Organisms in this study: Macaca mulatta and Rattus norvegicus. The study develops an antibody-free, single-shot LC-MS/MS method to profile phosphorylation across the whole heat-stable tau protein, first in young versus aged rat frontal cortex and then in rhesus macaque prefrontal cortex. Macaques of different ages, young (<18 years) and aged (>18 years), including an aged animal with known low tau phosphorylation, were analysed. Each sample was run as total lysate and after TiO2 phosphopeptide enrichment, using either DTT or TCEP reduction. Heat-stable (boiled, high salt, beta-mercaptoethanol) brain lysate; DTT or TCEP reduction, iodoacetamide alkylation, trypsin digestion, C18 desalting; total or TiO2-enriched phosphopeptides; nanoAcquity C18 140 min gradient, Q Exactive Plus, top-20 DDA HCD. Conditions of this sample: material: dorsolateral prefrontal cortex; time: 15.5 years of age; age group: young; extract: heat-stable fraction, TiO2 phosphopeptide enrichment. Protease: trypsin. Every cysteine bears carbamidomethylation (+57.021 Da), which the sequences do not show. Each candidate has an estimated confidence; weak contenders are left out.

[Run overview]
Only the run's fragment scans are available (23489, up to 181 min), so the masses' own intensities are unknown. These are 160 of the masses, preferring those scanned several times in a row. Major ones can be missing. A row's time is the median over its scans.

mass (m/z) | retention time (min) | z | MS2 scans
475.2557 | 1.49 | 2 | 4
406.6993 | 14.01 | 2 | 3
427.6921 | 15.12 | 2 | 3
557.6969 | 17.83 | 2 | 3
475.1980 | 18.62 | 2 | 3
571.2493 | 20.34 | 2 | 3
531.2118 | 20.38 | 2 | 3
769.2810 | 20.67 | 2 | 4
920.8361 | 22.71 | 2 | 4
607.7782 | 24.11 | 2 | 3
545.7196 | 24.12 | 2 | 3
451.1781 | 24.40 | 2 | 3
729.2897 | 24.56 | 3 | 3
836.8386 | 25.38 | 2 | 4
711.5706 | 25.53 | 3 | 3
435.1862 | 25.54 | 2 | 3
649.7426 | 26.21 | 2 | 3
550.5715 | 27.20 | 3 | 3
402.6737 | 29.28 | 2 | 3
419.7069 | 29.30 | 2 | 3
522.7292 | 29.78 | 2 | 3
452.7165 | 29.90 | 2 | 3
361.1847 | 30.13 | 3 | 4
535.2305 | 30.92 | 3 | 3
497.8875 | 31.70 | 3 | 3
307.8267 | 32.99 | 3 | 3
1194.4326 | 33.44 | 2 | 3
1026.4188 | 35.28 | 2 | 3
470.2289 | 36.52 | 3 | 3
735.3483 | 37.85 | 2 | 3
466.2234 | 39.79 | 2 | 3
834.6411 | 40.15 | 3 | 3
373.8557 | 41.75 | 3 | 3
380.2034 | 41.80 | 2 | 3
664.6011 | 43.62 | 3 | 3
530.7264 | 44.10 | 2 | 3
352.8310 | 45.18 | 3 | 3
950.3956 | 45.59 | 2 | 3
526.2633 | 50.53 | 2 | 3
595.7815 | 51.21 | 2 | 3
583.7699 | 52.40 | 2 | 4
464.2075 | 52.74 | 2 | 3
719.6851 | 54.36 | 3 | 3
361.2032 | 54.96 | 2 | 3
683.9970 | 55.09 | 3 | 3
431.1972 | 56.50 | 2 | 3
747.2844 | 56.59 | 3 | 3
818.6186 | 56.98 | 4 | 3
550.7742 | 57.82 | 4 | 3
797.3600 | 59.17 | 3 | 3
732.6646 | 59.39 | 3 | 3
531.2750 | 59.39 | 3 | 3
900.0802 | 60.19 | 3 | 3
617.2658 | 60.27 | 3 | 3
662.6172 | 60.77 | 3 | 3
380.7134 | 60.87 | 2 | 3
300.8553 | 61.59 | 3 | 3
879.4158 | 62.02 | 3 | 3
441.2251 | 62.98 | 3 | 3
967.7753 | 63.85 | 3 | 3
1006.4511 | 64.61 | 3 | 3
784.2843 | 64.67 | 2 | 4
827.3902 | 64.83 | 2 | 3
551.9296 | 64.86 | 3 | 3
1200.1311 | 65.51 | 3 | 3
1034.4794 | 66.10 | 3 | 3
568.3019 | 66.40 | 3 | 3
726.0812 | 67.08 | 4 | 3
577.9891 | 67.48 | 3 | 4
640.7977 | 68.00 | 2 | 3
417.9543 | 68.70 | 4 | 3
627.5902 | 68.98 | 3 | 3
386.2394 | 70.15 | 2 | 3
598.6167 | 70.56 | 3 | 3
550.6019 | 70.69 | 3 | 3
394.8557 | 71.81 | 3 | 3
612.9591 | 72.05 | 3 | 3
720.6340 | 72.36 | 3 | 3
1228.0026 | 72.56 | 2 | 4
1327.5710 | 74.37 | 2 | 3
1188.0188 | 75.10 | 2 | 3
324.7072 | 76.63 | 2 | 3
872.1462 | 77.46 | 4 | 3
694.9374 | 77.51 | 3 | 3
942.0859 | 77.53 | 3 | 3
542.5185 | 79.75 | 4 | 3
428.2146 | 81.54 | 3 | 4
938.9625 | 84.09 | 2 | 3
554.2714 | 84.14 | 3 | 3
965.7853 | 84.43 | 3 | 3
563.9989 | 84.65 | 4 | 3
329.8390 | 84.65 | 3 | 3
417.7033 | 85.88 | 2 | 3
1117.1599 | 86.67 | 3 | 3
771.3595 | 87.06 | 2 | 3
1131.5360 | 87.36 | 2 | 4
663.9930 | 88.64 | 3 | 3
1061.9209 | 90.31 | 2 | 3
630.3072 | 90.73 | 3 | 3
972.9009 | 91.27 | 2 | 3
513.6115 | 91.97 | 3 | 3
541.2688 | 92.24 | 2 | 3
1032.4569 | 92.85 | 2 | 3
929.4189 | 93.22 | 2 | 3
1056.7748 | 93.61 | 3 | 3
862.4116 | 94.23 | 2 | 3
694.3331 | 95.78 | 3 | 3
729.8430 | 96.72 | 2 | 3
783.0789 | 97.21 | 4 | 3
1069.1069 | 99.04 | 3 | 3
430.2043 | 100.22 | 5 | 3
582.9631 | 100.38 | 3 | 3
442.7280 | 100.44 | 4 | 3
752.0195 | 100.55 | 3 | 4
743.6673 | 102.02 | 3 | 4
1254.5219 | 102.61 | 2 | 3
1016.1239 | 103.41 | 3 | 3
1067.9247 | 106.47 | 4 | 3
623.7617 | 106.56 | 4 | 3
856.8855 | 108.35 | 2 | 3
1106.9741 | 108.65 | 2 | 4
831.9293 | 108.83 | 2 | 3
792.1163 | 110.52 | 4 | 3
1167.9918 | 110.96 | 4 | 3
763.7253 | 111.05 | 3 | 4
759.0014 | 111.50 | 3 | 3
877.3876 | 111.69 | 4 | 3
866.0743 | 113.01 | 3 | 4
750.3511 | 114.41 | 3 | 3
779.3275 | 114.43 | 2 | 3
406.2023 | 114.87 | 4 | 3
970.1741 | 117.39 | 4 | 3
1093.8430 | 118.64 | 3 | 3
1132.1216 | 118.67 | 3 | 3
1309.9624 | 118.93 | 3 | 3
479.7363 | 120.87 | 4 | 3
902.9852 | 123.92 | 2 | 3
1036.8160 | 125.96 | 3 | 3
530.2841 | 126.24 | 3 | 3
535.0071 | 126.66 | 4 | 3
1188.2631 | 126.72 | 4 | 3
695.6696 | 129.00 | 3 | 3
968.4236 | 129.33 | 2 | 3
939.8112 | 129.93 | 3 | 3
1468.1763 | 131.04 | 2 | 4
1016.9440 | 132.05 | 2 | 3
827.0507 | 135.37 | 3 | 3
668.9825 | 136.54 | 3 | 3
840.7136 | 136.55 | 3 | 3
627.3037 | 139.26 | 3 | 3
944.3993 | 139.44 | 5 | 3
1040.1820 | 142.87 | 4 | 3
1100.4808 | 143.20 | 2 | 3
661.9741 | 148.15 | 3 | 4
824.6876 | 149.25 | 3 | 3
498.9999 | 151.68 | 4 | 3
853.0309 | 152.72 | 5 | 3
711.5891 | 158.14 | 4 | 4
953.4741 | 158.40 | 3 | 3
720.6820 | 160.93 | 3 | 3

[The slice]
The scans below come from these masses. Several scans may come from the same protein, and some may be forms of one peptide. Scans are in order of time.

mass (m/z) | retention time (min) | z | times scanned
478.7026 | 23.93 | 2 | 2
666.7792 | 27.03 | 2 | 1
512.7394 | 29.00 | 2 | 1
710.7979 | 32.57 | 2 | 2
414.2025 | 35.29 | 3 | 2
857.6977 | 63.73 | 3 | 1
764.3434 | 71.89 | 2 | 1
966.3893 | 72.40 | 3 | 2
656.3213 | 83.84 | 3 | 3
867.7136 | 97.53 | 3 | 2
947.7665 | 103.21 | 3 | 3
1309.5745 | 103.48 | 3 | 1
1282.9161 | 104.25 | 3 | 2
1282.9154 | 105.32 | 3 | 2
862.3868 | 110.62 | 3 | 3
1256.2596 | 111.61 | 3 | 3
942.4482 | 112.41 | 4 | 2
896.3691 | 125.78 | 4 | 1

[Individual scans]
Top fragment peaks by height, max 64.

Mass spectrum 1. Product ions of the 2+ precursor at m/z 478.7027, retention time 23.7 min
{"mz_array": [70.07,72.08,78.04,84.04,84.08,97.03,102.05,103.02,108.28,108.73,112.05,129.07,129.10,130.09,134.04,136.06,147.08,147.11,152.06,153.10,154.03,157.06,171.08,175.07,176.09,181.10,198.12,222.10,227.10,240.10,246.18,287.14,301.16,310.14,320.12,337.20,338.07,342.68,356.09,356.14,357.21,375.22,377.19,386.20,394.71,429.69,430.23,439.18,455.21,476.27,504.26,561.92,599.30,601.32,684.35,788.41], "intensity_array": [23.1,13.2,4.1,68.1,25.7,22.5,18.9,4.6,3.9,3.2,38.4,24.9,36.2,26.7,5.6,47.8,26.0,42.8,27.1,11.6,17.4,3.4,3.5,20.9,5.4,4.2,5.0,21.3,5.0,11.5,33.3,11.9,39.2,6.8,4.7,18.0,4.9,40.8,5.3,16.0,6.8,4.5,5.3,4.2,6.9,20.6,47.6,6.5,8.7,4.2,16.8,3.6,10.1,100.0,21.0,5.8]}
Leading candidate: SST[Phospho]PEEVK
ID confidence: almost certain, 99%
Lower-ranked matches: none
Fragment ions:
70.07 immonium P
72.08 immonium V
84.04 immonium E-H2O
84.08 immonium K-NH3
102.05 immonium E
129.10 y1-H2O
130.09 y1-NH3
147.08 a2
147.11 y1
157.06 b2-H2O
175.07 b2
227.10 int. PE
246.18 y2
301.16 y5^2+
338.07 b3-H2O
342.68 y6-H3PO4^2+
356.09 b3
356.14 int. PEE
357.21 y3-H2O
375.22 y3
386.20 y7-H3PO4^2+
455.21 int. PEEV
504.26 y4
601.32 y5
684.35 y6-H3PO4

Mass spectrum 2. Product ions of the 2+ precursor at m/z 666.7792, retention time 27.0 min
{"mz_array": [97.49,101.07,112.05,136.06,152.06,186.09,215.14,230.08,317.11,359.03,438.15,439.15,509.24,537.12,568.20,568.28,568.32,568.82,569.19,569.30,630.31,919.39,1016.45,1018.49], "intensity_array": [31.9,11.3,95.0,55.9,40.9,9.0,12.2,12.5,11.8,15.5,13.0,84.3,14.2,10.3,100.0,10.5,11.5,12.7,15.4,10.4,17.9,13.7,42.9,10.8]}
Leading candidate: GGDSPDSSPEEQK
ID confidence: highly likely, 90%
Lower-ranked matches: none
Fragment ions:
101.07 immonium Q
230.08 b3
317.11 b4
630.31 y5
919.39 y8
1016.45 y9

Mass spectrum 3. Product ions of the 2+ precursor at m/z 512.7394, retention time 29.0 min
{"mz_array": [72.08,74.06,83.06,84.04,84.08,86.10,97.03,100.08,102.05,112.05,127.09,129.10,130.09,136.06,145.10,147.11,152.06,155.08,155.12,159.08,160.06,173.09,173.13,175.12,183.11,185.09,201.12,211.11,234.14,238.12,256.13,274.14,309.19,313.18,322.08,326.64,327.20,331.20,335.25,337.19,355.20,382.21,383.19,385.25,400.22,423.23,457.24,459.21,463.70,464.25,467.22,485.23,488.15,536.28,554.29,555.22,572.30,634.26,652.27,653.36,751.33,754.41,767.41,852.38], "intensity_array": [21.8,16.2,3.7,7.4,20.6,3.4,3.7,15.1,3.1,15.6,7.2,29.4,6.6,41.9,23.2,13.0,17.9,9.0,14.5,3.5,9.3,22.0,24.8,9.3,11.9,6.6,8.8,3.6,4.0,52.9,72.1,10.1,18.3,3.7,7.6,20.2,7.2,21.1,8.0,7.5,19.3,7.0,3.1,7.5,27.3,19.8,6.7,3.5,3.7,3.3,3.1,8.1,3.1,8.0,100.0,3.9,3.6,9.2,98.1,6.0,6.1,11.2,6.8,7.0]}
Leading candidate: ATTVPGS[Phospho]PSK
ID confidence: almost certain, 99%
Lower-ranked matches: none
Fragment ions:
72.08 immonium V
74.06 immonium T
84.08 immonium K-NH3
129.10 y1-H2O
130.09 y1-NH3
145.10 a2
147.11 y1
155.08 b2-H2O
173.09 b2
173.13 int. TV-CO
183.11 int. TV-H2O
185.09 int. PS
201.12 int. TV
234.14 y2
256.13 b3-H2O
274.14 b3
313.18 y3-H2O
322.08 int. PGS[Phospho]
326.64 y6^2+
331.20 y3
355.20 b4-H2O
400.22 y4-H3PO4
457.24 y5-H3PO4
554.29 y6-H3PO4
555.22 y5
634.26 y6-H2O
652.27 y6
653.36 y7-H3PO4
751.33 y7
754.41 y8-H3PO4
852.38 y8

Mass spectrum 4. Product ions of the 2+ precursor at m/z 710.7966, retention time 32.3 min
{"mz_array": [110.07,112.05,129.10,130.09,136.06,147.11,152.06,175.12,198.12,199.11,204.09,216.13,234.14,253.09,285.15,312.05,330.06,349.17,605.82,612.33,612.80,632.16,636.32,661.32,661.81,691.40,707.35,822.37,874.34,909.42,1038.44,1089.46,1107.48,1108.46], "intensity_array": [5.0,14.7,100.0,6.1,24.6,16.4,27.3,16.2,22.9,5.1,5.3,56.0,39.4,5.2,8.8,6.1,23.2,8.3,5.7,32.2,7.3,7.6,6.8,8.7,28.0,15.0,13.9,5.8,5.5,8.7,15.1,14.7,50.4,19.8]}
Leading candidate: SKS[Phospho]ESDASSLDSK
ID confidence: highly likely, 95%
Lower-ranked matches: none
Fragment ions:
129.10 y1-H2O
130.09 y1-NH3
147.11 y1
198.12 b2-H2O
199.11 b2-NH3
216.13 b2
234.14 y2
285.15 b3-H3PO4
349.17 y3
636.32 y6
661.81 precursor-H3PO4^2+
707.35 y7
822.37 y8
909.42 y9
1038.44 y10
1089.46 b11-H3PO4
1107.48 y11-H3PO4

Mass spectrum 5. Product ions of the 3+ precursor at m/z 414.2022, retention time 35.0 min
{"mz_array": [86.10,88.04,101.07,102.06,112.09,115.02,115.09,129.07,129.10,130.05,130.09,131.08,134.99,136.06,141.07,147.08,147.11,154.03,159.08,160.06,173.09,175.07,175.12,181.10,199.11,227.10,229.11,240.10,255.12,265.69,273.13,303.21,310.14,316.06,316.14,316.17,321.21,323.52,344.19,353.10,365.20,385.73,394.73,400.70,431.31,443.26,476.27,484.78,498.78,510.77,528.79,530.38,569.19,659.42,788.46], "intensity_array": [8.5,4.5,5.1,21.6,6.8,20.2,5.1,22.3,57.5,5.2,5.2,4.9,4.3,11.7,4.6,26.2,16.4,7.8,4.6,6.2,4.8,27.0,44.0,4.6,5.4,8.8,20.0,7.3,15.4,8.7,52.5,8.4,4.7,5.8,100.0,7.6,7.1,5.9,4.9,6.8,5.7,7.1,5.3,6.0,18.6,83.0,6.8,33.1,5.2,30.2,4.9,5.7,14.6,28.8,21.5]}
Compared with scan 1, the neutral mass is about 284.19 Da heavier. Shared peaks include scan 1's b2. Moved by the same mass, divided by the ion's charge: that scan's y1 to 431.31 (y3 here), y2 to 530.38 (y4 here), y3 to 659.42 (y5 here), y4 to 788.46 (y6 here), y5^2+ to 443.26 (y7^2+ here).
Leading candidate: SST[Phospho]PEEVKKR
ID confidence: almost certain, 98%
Lower-ranked matches: none
Fragment ions:
102.06 immonium E
112.09 immonium R-NH3
147.08 a2
175.07 b2
175.12 y1
265.69 y4^2+
303.21 y2
321.21 y5-H2O^2+
385.73 y6-H2O^2+
394.73 y6^2+
431.31 y3
443.26 y7^2+
484.78 y8-H3PO4^2+
530.38 y4
659.42 y5
788.46 y6

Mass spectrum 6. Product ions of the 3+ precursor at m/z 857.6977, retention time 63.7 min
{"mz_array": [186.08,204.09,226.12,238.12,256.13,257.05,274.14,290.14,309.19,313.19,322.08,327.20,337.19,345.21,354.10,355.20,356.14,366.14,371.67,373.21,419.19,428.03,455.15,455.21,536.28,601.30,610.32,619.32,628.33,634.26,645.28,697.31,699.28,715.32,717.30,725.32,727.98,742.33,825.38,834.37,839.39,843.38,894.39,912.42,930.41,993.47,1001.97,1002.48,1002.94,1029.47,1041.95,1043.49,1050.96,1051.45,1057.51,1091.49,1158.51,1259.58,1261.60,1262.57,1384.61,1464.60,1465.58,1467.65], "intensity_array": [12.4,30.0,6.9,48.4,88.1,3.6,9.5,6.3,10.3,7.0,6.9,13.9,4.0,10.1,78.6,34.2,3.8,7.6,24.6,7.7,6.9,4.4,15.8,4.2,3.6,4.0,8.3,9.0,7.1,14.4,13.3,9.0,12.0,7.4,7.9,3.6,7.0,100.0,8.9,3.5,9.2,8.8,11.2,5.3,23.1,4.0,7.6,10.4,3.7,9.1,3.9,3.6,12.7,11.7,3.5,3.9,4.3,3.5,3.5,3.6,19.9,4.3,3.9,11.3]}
Leading candidate: ATTVPGS[Phospho]PSKT[Phospho]PEEVSTPPEEDR
ID confidence: more likely than not, 75%
Lower-ranked matches: ATTVPGSPS[Phospho]KT[Phospho]PEEVSTPPEEDR - less likely, 10%; ATTVPGS[Phospho]PS[Phospho]KTPEEVSTPPEEDR - less likely, 10%
Fragment ions, assuming the first:
256.13 b3-H2O
274.14 b3
290.14 y2
313.19 int. PSK
322.08 int. PGS[Phospho]
345.21 a4
355.20 b4-H2O
356.14 int. PEE
371.67 y6^2+
373.21 b4
419.19 y3
455.21 int. PEEV
634.26 b12-NH3^2+
645.28 y5
742.33 y6
843.38 y7
930.41 y8
1029.47 y9
1384.61 y12
1467.65 y13-H3PO4

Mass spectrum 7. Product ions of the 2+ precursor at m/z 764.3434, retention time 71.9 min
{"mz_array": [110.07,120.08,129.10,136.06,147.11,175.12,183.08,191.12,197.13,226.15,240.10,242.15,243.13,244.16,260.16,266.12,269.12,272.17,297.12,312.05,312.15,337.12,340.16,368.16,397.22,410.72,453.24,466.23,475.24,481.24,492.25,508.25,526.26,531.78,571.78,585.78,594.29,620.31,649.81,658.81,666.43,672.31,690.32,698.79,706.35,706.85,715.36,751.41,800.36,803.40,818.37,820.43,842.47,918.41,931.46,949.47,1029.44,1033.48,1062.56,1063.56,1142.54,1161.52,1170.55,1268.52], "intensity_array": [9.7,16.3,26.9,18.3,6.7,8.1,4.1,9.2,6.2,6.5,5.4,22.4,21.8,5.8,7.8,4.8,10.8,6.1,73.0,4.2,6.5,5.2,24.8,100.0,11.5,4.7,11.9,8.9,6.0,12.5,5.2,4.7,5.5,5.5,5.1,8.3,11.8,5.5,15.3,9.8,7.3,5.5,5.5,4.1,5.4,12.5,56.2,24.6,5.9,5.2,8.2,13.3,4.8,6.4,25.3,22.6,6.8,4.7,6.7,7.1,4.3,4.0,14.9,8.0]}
Leading candidate: [Gln->pyro-Glu]-QAGGAIES[Phospho]PKEHQL
ID confidence: almost certain, 99%
Lower-ranked matches: none
Fragment ions:
110.07 immonium H
183.08 b2
226.15 int. PK
240.10 b3
242.15 y2-H2O
243.13 y2-NH3
260.16 y2
266.12 int. HQ
269.12 a4
297.12 b4
340.16 a5
368.16 b5
397.22 y3
410.72 y7-H3PO4^2+
453.24 a6
475.24 y8-H3PO4^2+
481.24 b6
492.25 int. PKEH
508.25 y4-H2O
526.26 y4
531.78 y9-H3PO4^2+
585.78 b12-H3PO4^2+
620.31 int. PKEHQ
649.81 b13-H3PO4^2+
698.79 b13^2+
715.36 precursor-H3PO4^2+
751.41 y6
820.43 y7-H3PO4
918.41 y7
949.47 y8-H3PO4
1029.44 y8-H2O
1033.48 b11-H3PO4
1062.56 y9-H3PO4
1063.56 y9-H3PO4 isotope
1170.55 b12-H3PO4
1268.52 b12

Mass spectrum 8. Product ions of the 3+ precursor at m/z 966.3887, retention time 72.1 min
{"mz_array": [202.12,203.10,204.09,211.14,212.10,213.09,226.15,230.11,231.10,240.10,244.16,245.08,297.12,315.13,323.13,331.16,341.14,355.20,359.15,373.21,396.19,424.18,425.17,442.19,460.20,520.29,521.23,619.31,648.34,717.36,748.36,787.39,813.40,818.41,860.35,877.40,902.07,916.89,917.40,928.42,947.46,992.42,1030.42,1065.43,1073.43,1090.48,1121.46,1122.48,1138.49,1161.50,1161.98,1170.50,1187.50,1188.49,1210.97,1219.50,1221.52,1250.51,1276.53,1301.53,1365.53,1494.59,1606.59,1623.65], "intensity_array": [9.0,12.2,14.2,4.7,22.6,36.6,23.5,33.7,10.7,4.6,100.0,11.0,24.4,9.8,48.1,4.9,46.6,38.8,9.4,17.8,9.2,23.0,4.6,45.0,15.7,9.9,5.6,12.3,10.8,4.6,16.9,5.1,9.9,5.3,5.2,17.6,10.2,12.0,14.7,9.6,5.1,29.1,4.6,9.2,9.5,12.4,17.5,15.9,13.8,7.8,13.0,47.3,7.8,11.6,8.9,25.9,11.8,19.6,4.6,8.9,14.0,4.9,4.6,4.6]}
Leading candidate: ETQTPLAT[Phospho]HQSEEDEEDEEM[Oxidation]VEPK
ID confidence: more likely than not, 70%
Lower-ranked matches: ETQTPLATHQS[Phospho]EEDEEDEEM[Oxidation]VEPK - less likely, 30%
Fragment ions, assuming the first:
202.12 int. TQ-CO
203.10 a2
211.14 int. PL
212.10 int. TQ-H2O
213.09 b2-H2O
226.15 y2-H2O
230.11 int. TQ
231.10 b2
244.16 y2
245.08 int. ED
331.16 a3
341.14 b3-H2O
355.20 y3-H2O
359.15 b3
373.21 y3
442.19 b4-H2O
460.20 b4
619.31 y5
748.36 y6
813.40 y7-CH4SO
877.40 y7
928.42 y8-CH4SO
992.42 y8
1065.43 y18-H3PO4^2+
1121.46 y9
1170.50 b10-NH3
1187.50 b10
1210.97 y20-NH3^2+
1219.50 y20^2+
1250.51 y10
1301.53 y11-CH4SO
1365.53 y11
1494.59 y12
1606.59 y13-NH3

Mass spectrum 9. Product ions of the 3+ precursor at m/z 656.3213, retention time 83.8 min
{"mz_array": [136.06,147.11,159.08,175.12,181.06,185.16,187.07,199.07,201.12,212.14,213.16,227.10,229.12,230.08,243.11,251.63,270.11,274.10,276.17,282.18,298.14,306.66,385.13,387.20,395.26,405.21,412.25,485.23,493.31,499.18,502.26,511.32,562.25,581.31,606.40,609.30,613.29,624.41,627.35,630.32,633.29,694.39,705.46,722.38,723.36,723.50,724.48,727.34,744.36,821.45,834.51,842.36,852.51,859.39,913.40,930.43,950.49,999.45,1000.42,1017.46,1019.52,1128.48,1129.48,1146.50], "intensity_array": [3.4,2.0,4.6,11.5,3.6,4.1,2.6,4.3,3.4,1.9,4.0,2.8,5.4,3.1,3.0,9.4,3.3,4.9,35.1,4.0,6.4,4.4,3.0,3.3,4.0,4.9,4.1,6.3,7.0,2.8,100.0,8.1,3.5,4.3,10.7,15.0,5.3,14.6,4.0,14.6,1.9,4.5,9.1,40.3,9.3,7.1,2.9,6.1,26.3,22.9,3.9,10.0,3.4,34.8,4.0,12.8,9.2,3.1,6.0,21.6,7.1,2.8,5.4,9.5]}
Leading candidate: KTS[Phospho]LVIVESADNQPETR
ID confidence: about even, 55%
Lower-ranked matches: KT[Phospho]SLVIVESADNQPETR - about even, 45%
Fragment ions, assuming the first:
159.08 int. SA
175.12 y1
185.16 int. LV-CO
187.07 int. AD
201.12 int. VE-CO
212.14 b2-H2O
213.16 int. LV
227.10 int. PE
229.12 int. VE
230.08 int. DN
243.11 int. NQ
251.63 y4^2+
274.10 int. SAD
276.17 y2
306.66 y5-H2O^2+
387.20 y3-H2O
405.21 y3
412.25 b4-H3PO4
485.23 y4-NH3
502.26 y4
511.32 b5-H3PO4
609.30 b5
613.29 y5-NH3
624.41 b6-H3PO4
630.32 y5
694.39 a6
722.38 b6
727.34 y6-NH3
744.36 y6
821.45 b7
842.36 y7-NH3
852.51 b8-H3PO4
859.39 y7
913.40 y8-NH3
930.43 y8
950.49 b8
999.45 y9-H2O
1000.42 y9-NH3
1017.46 y9
1019.52 b9-H2O
1128.48 y10-H2O
1129.48 y10-NH3
1146.50 y10

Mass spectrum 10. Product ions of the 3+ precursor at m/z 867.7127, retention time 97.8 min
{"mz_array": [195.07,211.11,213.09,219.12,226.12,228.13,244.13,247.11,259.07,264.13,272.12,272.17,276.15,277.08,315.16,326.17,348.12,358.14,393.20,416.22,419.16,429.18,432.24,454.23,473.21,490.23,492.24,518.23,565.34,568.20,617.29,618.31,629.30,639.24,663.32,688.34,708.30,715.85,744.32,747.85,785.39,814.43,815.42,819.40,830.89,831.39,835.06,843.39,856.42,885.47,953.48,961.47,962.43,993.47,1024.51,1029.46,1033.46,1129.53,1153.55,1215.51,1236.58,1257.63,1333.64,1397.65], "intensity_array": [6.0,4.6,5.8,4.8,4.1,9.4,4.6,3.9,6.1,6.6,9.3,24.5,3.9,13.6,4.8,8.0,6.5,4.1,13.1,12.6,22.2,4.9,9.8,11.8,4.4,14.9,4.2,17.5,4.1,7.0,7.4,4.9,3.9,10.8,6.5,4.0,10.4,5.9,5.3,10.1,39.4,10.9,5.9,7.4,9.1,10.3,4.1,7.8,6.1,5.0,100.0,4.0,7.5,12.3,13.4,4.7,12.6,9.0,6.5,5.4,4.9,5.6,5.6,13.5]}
Leading candidate: AAEM[Oxidation]VPDLPS[Phospho]PPM[Oxidation]EAPAPASNPSGR
ID confidence: highly likely, 90%
Lower-ranked matches: none
Fragment ions:
213.09 int. PD
219.12 int. M[Oxidation]V-CO
244.13 a3
247.11 int. M[Oxidation]V
259.07 int. EM[Oxidation]-H2O
272.12 b3
277.08 int. EM[Oxidation]
326.17 int. PDL
348.12 int. AEM[Oxidation]
393.20 y8^2+
416.22 y4
419.16 b4
454.23 b5-CH4SO
473.21 int. EM[Oxidation]VP
490.23 a5
518.23 b5
617.29 y6
688.34 y7
715.85 y15-CH4SO^2+
747.85 y15^2+
785.39 y8
830.89 y17-H3PO4^2+
831.39 y17-H3PO4^2+ isotope
835.06 precursor-H3PO4^3+
843.39 b8
856.42 y9
953.48 y10
993.47 y20-H3PO4^2+
1024.51 y11
1153.55 y12
1236.58 y13-CH4SO
1333.64 y14-CH4SO
1397.65 y14

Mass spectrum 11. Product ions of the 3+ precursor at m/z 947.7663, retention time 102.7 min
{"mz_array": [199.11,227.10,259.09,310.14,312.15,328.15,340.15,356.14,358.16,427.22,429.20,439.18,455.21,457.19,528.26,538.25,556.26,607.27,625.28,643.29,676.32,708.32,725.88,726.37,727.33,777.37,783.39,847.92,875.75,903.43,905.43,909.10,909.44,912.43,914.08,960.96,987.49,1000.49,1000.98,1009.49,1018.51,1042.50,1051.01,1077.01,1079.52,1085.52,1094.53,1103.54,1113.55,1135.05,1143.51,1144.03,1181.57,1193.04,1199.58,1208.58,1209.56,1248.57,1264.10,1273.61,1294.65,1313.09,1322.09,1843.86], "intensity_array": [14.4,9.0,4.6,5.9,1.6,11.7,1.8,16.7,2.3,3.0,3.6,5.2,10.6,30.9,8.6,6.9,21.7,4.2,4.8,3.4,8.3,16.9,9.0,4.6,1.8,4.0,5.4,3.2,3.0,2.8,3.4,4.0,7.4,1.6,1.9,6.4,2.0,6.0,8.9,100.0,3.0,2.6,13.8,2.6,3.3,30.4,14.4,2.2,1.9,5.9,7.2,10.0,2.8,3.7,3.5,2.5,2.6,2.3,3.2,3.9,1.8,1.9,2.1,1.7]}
Leading candidate: TPEEVST[Phospho]PPEEDRLYLQTPTSSER
ID confidence: almost certain, 99%
Lower-ranked matches: none
Fragment ions:
199.11 b2
227.10 int. PE
259.09 int. EE
310.14 b3-H2O
328.15 b3
340.15 int. EEV-H2O
356.14 int. PEE
358.16 int. EEV
429.20 a4
439.18 b4-H2O
455.21 int. PEEV
457.19 b4
528.26 a5
538.25 b5-H2O
556.26 b5
625.28 b6-H2O
643.29 b6
676.32 y6
725.88 y12^2+
777.37 y7
783.39 y13^2+
847.92 y14^2+
903.43 y15-H2O^2+
905.43 y8
912.43 y15^2+
914.08 y23^3+
960.96 y16^2+
1000.98 y17-NH3^2+
1009.49 y17^2+
1018.51 y9
1051.01 y18-H3PO4^2+
1094.53 y19-H3PO4^2+
1143.51 y19^2+
1181.57 y10
1193.04 y20^2+
1208.58 y21-H3PO4^2+
1248.57 y21-H2O^2+
1294.65 y11
1313.09 y22-H2O^2+
1322.09 y22^2+

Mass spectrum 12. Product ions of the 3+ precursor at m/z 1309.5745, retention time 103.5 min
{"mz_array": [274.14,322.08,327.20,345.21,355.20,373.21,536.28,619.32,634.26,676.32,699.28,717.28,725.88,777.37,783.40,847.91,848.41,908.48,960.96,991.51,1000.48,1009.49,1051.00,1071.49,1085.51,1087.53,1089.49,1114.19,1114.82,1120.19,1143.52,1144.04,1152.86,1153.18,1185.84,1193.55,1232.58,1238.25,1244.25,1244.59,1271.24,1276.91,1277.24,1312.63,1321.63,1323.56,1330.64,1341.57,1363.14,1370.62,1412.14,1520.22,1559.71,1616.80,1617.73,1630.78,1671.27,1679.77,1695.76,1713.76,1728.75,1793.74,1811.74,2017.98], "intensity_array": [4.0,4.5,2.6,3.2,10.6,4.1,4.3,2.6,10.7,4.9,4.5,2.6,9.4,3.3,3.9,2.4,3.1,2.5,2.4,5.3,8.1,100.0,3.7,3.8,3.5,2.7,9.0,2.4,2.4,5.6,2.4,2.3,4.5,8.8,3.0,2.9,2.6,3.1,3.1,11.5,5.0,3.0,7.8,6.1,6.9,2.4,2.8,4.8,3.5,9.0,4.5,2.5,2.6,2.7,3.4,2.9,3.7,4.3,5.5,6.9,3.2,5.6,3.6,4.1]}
Compared with scan 11, this peptide measures about 1085.42 Da heavier. The peaks in common include scan 11's y6, y7, y12^2+, y13^2+, y14^2+, y16^2+, y17^2+ and y19^2+.
Leading candidate: ATTVPGS[Phospho]PSKT[Phospho]PEEVST[Phospho]PPEEDRLYLQTPTSSER
ID confidence: highly likely, 85%
Lower-ranked matches: none
Fragment ions:
274.14 b3
322.08 int. PGS[Phospho]
345.21 a4
355.20 b4-H2O
373.21 b4
634.26 b12-NH3^2+
676.32 y6
725.88 y12^2+
777.37 y7
783.40 y13^2+
847.91 y14^2+
848.41 y14^2+ isotope
908.48 b10-H3PO4
960.96 y16^2+
1000.48 y17-H2O^2+
1009.49 y17^2+
1051.00 y18-H3PO4^2+
1089.49 b11-H3PO4
1143.52 y19^2+
1276.91 precursor-H3PO4^3+
1277.24 precursor-H3PO4^3+ isotope
1321.63 y23-H3PO4^2+
1370.62 y23^2+
1412.14 y24-H3PO4^2+
1728.75 y30-H3PO4^2+
1811.74 b17-H3PO4
2017.98 y17

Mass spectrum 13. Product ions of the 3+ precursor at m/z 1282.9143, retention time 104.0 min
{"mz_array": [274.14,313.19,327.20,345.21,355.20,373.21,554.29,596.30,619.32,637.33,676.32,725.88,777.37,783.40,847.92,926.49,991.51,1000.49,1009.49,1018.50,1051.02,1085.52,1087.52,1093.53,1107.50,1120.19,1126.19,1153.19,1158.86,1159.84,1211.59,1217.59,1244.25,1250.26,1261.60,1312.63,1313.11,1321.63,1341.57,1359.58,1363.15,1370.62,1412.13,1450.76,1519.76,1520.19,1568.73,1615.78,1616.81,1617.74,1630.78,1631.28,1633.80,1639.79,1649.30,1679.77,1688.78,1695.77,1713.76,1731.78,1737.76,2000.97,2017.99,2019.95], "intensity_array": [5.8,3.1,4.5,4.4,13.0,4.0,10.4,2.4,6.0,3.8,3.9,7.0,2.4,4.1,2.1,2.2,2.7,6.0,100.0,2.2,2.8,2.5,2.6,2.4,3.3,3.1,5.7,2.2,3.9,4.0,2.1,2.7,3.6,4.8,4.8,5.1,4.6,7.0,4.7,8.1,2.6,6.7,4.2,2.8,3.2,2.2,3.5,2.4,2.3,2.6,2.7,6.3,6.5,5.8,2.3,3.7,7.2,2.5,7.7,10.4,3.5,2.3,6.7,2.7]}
Compared with scan 12, this peptide measures about 79.98 Da lighter. The peaks in common include scan 12's y6, y7, y12^2+, y13^2+, y14^2+, y17, y17^2+ and y23^2+.
Leading candidate: ATTVPGSPSKT[Phospho]PEEVST[Phospho]PPEEDRLYLQTPTSSER
ID confidence: highly likely, 85%
Lower-ranked matches: none
Fragment ions:
274.14 b3
313.19 int. PSK
345.21 a4
355.20 b4-H2O
373.21 b4
554.29 int. PGSPSK
596.30 b7-H2O
676.32 y6
725.88 y12^2+
777.37 y7
783.40 y13^2+
847.92 y14^2+
926.49 b10
1009.49 y17^2+
1051.02 y18-H3PO4^2+
1107.50 b11
1250.26 precursor-H3PO4^3+
1321.63 y23-H3PO4^2+
1370.62 y23^2+
1412.13 y24-H3PO4^2+
1450.76 y12
1679.77 b31-H3PO4^2+
1688.78 y30-H3PO4^2+
1731.78 b17-H3PO4
1737.76 y30^2+
2000.97 y17-NH3
2017.99 y17

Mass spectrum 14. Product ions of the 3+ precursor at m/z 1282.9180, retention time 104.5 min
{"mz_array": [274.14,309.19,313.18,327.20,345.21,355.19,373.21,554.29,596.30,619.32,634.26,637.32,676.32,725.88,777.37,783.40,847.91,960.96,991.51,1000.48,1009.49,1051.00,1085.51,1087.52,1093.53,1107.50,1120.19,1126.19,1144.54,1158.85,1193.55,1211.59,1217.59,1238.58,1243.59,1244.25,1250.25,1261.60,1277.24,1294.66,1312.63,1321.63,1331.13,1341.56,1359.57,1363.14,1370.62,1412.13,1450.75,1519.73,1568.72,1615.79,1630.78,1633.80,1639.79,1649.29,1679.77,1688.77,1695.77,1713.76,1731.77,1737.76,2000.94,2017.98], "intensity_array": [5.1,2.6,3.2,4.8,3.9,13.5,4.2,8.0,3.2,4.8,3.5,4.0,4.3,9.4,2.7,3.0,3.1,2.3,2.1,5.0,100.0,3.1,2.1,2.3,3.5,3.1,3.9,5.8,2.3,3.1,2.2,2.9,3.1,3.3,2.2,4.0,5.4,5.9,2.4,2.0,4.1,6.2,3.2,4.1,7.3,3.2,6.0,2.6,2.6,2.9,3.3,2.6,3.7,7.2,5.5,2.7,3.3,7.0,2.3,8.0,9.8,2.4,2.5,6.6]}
The same precursor as scan 13. Shared peaks include that scan's y12, y12^2+, y13^2+, y14^2+, y17, y17^2+, y23^2+ and y30^2+.
Leading candidate: ATTVPGSPSKT[Phospho]PEEVST[Phospho]PPEEDRLYLQTPTSSER
ID confidence: more likely than not, 65%
Lower-ranked matches: ATTVPGS[Phospho]PSKTPEEVST[Phospho]PPEEDRLYLQTPTSSER - less likely, 15%
Fragment ions, assuming the first:
274.14 b3
313.18 int. PSK
345.21 a4
355.19 b4-H2O
373.21 b4
554.29 int. PGSPSK
596.30 b7-H2O
676.32 y6
725.88 y12^2+
777.37 y7
783.40 y13^2+
847.91 y14^2+
960.96 y16^2+
1000.48 y17-H2O^2+
1009.49 y17^2+
1051.00 y18-H3PO4^2+
1107.50 b11
1250.25 precursor-H3PO4^3+
1277.24 precursor-NH3^3+
1294.66 y11
1321.63 y23-H3PO4^2+
1370.62 y23^2+
1412.13 y24-H3PO4^2+
1450.75 y12
1679.77 b31-H3PO4^2+
1688.77 y30-H3PO4^2+
1731.77 b17-H3PO4
1737.76 y30^2+
2000.94 y17-NH3
2017.98 y17

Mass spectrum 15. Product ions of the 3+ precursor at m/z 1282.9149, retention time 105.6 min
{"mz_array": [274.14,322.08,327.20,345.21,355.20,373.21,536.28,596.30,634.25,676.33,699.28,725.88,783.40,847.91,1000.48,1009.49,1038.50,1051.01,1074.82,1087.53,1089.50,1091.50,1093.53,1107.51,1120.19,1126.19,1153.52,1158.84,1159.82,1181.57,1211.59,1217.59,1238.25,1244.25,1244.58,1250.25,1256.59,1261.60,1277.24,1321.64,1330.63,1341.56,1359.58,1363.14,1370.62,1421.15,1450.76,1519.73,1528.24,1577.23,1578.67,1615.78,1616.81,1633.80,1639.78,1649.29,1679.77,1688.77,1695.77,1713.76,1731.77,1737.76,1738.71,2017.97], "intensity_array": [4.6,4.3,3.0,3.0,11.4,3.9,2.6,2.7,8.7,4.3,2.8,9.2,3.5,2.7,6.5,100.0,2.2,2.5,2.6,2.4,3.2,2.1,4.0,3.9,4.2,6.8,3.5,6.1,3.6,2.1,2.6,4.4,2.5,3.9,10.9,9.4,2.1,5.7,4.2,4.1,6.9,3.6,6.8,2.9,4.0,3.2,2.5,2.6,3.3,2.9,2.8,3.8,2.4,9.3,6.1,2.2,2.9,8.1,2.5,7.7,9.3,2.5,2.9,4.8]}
Same precursor as scan 13, but 2 min later. A modification may sit on another residue here, which would move the fragments between the two sites. The peaks in common include scan 13's y12, y12^2+, y13^2+, y14^2+, y17, y17^2+, y23^2+ and y30^2+.
Leading candidate: ATTVPGS[Phospho]PSKTPEEVST[Phospho]PPEEDRLYLQTPTSSER
ID confidence: highly likely, 85%
Lower-ranked matches: none
Fragment ions:
274.14 b3
322.08 int. PGS[Phospho]
327.20 int. KTP
345.21 a4
355.20 b4-H2O
373.21 b4
596.30 b7-H3PO4
634.25 int. PGS[Phospho]PSK
676.33 y6
725.88 y12^2+
783.40 y13^2+
847.91 y14^2+
1000.48 y17-H2O^2+
1009.49 y17^2+
1051.01 y18-H3PO4^2+
1089.50 b11-H2O
1107.51 b11
1181.57 y10
1250.25 precursor-H3PO4^3+
1277.24 precursor-NH3^3+
1321.64 y23-H3PO4^2+
1370.62 y23^2+
1421.15 y24^2+
1450.76 y12
1528.24 y27-H3PO4^2+
1577.23 y27^2+
1679.77 b31-H3PO4^2+
1688.77 y30-H3PO4^2+
1731.77 b17-H3PO4
1737.76 y30^2+
2017.97 y17

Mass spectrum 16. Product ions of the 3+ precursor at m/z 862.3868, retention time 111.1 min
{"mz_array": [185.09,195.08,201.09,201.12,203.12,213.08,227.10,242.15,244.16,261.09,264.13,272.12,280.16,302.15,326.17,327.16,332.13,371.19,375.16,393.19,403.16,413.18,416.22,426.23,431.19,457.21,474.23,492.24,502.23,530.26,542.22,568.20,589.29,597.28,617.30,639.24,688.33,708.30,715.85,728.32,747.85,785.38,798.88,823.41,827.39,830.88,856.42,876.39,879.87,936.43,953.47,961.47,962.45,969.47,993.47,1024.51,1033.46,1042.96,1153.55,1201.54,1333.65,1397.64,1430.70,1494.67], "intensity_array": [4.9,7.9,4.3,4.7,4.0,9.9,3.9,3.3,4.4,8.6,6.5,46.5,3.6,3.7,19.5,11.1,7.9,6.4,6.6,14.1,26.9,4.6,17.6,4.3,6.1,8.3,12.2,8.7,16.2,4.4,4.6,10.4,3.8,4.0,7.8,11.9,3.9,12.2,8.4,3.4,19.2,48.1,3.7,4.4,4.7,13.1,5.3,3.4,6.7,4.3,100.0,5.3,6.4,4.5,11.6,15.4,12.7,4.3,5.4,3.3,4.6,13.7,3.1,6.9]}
Compared with scan 10, this peptide measures about 15.98 Da lighter. Recurring here: that scan's y8, y8^2+, y9, y10, y11, y12, y14 and y15^2+.
Leading candidate: AAEMVPDLPS[Phospho]PPM[Oxidation]EAPAPASNPSGR
ID confidence: almost certain, 99%
Lower-ranked matches: none
Fragment ions:
185.09 int. PS
201.09 int. AE
213.08 int. PD
261.09 int. EM
272.12 b3
326.17 int. PDL
327.16 int. APAS
332.13 int. AEM
375.16 a4
393.19 y8^2+
403.16 b4
416.22 y4
431.19 int. AEMV
457.21 int. EMVP
474.23 a5
502.23 b5
530.26 y5
542.22 int. PPM[Oxidation]EA
617.30 y6
688.33 y7
715.85 y15-CH4SO^2+
747.85 y15^2+
785.38 y8
827.39 b8
830.88 y17-H3PO4^2+
856.42 y9
879.87 y17^2+
953.47 y10
993.47 b10-H3PO4
1024.51 y11
1153.55 y12
1333.65 y14-CH4SO
1397.64 y14
1430.70 y15-CH4SO

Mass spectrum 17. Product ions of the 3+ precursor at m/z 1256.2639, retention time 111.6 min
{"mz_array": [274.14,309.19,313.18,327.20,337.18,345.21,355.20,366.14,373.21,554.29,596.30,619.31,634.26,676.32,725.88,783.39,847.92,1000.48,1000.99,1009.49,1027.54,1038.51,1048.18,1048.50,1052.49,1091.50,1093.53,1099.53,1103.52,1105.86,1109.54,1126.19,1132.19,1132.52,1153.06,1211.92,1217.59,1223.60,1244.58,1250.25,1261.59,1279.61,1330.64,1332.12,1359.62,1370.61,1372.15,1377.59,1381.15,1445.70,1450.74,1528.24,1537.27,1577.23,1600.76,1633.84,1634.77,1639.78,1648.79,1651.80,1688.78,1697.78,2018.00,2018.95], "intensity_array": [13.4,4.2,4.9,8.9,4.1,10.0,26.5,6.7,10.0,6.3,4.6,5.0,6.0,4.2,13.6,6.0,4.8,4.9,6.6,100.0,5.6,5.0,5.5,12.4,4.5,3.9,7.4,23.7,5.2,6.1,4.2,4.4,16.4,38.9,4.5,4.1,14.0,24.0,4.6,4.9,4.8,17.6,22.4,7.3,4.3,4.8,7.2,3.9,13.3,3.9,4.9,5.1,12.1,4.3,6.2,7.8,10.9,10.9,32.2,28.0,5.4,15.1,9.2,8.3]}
Leading candidate: ATTVPGSPSKT[Phospho]PEEVSTPPEEDRLYLQTPTSSER
ID confidence: less likely, 35%
Lower-ranked matches: ATTVPGSPS[Phospho]KTPEEVSTPPEEDRLYLQTPTSSER - less likely, 30%; ATTVPGS[Phospho]PSKTPEEVSTPPEEDRLYLQTPTSSER - less likely, 25%
Fragment ions, assuming the first:
274.14 b3
313.18 int. PSK
345.21 a4
355.20 b4-H2O
373.21 b4
554.29 int. PGSPSK
596.30 b7-H2O
676.32 y6
725.88 y12^2+
783.39 y13^2+
847.92 y14^2+
1000.48 y17-H2O^2+
1000.99 y17-NH3^2+
1009.49 y17^2+
1052.49 b21-H3PO4^2+
1103.52 y19^2+
1153.06 y20^2+
1217.59 y21^2+
1223.60 precursor-H3PO4^3+
1250.25 precursor-H2O^3+
1330.64 y23^2+
1372.15 y24-H3PO4^2+
1450.74 y12
1528.24 y27-H3PO4^2+
1577.23 y27^2+
1639.78 b31-H3PO4^2+
1648.79 y30-H3PO4^2+
1651.80 b17-H3PO4
1688.78 b31^2+
1697.78 y30^2+
2018.00 y17

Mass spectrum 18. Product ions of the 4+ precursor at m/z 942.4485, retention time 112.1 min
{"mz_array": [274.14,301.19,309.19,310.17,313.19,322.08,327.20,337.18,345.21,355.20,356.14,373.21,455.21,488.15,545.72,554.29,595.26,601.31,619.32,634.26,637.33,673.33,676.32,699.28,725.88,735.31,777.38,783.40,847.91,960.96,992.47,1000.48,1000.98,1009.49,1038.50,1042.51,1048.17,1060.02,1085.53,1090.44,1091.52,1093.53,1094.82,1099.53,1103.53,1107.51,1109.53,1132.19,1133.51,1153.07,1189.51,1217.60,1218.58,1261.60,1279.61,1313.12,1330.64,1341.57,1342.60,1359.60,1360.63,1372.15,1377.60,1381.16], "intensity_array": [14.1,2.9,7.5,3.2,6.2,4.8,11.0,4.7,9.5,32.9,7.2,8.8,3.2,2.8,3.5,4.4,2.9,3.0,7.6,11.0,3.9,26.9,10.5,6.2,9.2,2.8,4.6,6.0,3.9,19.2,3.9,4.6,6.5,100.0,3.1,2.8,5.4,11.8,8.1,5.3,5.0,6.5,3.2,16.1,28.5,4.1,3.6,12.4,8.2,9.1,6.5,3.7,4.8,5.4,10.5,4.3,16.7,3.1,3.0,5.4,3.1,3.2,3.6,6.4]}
Relative to scan 13, this peptide measures about 79.96 Da lighter. The peaks in common include scan 13's b3, b4, b11, y6, y7, y12^2+, y13^2+ and y17^2+. Moved by the same mass, divided by the ion's charge: that scan's y23^2+ to 1330.64.
Leading candidate: ATTVPGS[Phospho]PSKTPEEVSTPPEEDRLYLQTPTSSER
ID confidence: more likely than not, 70%
Lower-ranked matches: ATTVPGSPS[Phospho]KTPEEVSTPPEEDRLYLQTPTSSER - less likely, 10%
Fragment ions, assuming the first:
274.14 b3
309.19 int. KTP-H2O
313.19 int. PSK
322.08 int. PGS[Phospho]
327.20 int. KTP
345.21 a4
355.20 b4-H2O
356.14 int. PEE
373.21 b4
455.21 int. PEEV
634.26 int. PGS[Phospho]PSK
673.33 y17^3+
676.32 y6
725.88 y12^2+
777.38 y7
783.40 y13^2+
960.96 y16^2+
1000.48 y17-H2O^2+
1000.98 y17-NH3^2+
1009.49 y17^2+
1060.02 y18^2+
1103.53 y19^2+
1107.51 b11
1132.19 y30^3+
1153.07 y20^2+
1330.64 y23^2+
1372.15 y24-H2O^2+
1381.16 y24^2+

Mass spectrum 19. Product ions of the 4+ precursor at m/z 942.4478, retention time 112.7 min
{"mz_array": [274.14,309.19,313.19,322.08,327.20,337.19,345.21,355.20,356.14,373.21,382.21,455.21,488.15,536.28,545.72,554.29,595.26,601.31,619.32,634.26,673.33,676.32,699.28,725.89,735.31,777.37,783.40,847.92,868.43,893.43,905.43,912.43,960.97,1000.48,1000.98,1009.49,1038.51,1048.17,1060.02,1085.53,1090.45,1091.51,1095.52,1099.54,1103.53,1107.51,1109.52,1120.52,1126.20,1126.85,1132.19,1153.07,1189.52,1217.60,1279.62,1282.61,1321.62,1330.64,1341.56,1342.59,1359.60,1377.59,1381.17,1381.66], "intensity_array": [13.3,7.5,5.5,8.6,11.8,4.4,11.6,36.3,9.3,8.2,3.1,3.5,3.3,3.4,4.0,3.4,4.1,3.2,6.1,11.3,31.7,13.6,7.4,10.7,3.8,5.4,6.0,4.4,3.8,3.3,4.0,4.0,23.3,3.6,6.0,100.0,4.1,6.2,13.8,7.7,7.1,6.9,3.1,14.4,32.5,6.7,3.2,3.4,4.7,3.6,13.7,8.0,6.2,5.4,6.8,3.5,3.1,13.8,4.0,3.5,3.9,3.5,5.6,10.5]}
Compared with scan 13, this peptide measures about 79.96 Da lighter. The peaks in common include that scan's b4, b11, y6, y7, y12^2+, y13^2+, y14^2+ and y17^2+. Shifted by that mass, divided by the ion's charge: scan 13's y23^2+ to 1330.64.
Leading candidate: ATTVPGS[Phospho]PSKTPEEVSTPPEEDRLYLQTPTSSER
ID confidence: more likely than not, 80%
Lower-ranked matches: ATTVPGSPS[Phospho]KTPEEVSTPPEEDRLYLQTPTSSER - less likely, 15%
Fragment ions, assuming the first:
274.14 b3
309.19 int. KTP-H2O
313.19 int. PSK
322.08 int. PGS[Phospho]
327.20 int. KTP
345.21 a4
355.20 b4-H2O
356.14 int. PEE
373.21 b4
455.21 int. PEEV
634.26 int. PGS[Phospho]PSK
673.33 y17^3+
676.32 y6
725.89 y12^2+
777.37 y7
783.40 y13^2+
847.92 y14^2+
905.43 y8
912.43 y15^2+
960.97 y16^2+
1000.48 y17-H2O^2+
1000.98 y17-NH3^2+
1009.49 y17^2+
1060.02 y18^2+
1103.53 y19^2+
1107.51 b11
1126.20 b31^3+
1132.19 y30^3+
1153.07 y20^2+
1321.62 y23-H2O^2+
1330.64 y23^2+
1381.17 y24^2+
1381.66 y24^2+ isotope

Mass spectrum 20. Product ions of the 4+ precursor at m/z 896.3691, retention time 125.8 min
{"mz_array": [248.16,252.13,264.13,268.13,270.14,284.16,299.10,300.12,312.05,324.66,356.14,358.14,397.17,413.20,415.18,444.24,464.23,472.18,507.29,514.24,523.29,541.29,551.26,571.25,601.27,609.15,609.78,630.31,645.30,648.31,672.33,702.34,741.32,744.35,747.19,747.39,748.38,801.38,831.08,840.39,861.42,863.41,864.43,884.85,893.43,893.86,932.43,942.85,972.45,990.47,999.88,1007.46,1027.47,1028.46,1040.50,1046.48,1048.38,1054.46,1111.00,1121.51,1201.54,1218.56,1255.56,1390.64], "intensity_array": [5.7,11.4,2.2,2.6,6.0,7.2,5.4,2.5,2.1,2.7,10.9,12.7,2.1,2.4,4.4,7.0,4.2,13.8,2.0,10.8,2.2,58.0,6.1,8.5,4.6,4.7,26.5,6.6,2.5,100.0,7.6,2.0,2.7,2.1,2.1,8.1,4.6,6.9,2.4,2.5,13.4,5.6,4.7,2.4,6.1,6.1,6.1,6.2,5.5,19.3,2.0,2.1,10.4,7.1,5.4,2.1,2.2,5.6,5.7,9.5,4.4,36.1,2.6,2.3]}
Leading candidate: GGDS[Phospho]PDSS[Phospho]PEEQKS[Phospho]VIEIPTAPMENVPSTESK
ID confidence: about even, 45%
Lower-ranked matches: GGDS[Phospho]PDS[Phospho]S[Phospho]PEEQKSVIEIPTAPMENVPSTESK - less likely, 25%; GGDS[Phospho]PDS[Phospho]SPEEQKS[Phospho]VIEIPTAPMENVPSTESK - less likely, 10%
Fragment ions, assuming the first:
252.13 int. PTA-H2O
270.14 int. PTA
284.16 int. VPS
299.10 b4-H3PO4
300.12 int. PDS
324.66 y6^2+
356.14 int. PEE
358.14 int. PME
415.18 int. PSTE
464.23 y4
472.18 int. PMEN
551.26 y5
571.25 int. PMENV
601.27 y11-NH3^2+
609.15 b6
609.78 y11^2+
630.31 y6-H2O
645.30 y12^2+
648.31 y6
744.35 y14^2+
861.42 y8
942.85 b17-H3PO4^2+
972.45 y9-H2O
990.47 y9
1046.48 y19-NH3^2+
1048.38 b18^2+
1121.51 y10
1201.54 y11-NH3
1218.56 y11
1390.64 y13

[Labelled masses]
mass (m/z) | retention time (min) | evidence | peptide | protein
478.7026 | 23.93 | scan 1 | SST[Phospho]PEEVK | CFL1
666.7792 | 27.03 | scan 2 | GGDSPDSSPEEQK | Ankyrin-2 (G7MRU2)
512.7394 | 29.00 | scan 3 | ATTVPGS[Phospho]PSK | Ankyrin-2 (G7MRU2)
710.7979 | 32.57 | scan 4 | SKS[Phospho]ESDASSLDSK | Ankyrin-2 (G7MRU2)
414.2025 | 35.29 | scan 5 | SST[Phospho]PEEVKKR | CFL1
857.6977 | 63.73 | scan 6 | ATTVPGS[Phospho]PSKT[Phospho]PEEVSTPPEEDR (site uncertain) | Ankyrin-2 (G7MRU2)
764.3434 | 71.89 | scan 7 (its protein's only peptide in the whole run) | [Gln->pyro-Glu]-QAGGAIES[Phospho]PKEHQL | PCDH9 (rests on one peptide)
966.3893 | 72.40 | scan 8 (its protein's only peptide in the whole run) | ETQTPLAT[Phospho]HQSEEDEEDEEM[Oxidation]VEPK (site uncertain) | DYNC1I1 (rests on one peptide)
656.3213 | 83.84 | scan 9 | KTS[Phospho]LVIVESADNQPETR (site uncertain) | Ankyrin-2 (G7MRU2)
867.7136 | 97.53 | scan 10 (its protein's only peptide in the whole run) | AAEM[Oxidation]VPDLPS[Phospho]PPM[Oxidation]EAPAPASNPSGR | TOM1L2 (rests on one peptide)
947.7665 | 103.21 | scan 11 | TPEEVST[Phospho]PPEEDRLYLQTPTSSER | Ankyrin-2 (G7MRU2)
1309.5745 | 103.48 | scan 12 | ATTVPGS[Phospho]PSKT[Phospho]PEEVST[Phospho]PPEEDRLYLQTPTSSER | Ankyrin-2 (G7MRU2)
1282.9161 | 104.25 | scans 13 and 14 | ATTVPGSPSKT[Phospho]PEEVST[Phospho]PPEEDRLYLQTPTSSER | Ankyrin-2 (G7MRU2)
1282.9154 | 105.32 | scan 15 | ATTVPGS[Phospho]PSKTPEEVST[Phospho]PPEEDRLYLQTPTSSER | Ankyrin-2 (G7MRU2)
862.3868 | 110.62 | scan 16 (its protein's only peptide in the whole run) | AAEMVPDLPS[Phospho]PPM[Oxidation]EAPAPASNPSGR | TOM1L2 (rests on one peptide)
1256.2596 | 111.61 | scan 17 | ATTVPGSPSKT[Phospho]PEEVSTPPEEDRLYLQTPTSSER (site uncertain) | Ankyrin-2 (G7MRU2)
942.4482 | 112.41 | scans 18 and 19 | ATTVPGS[Phospho]PSKTPEEVSTPPEEDRLYLQTPTSSER (site uncertain) | Ankyrin-2 (G7MRU2)
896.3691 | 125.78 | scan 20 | GGDS[Phospho]PDSS[Phospho]PEEQKS[Phospho]VIEIPTAPMENVPSTESK (site uncertain) | Ankyrin-2 (G7MRU2)

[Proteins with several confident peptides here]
- Scans 1 and 5: 2 peptides of Cofilin 1 (CFL1, A0A1D5RAM4). These scans cover residues 34-43 of its 177 residues.
- Scans 2, 3, 4, 6, 9, 11, 12, 13, 14, 15, 17, 18, 19 and 20: 8 peptides of Ankyrin-2 (EGK_16033, G7MRU2). These scans cover residues 3251-3282, 3369-3381, 3768-3801 and 3824-3840 of its 3938 residues.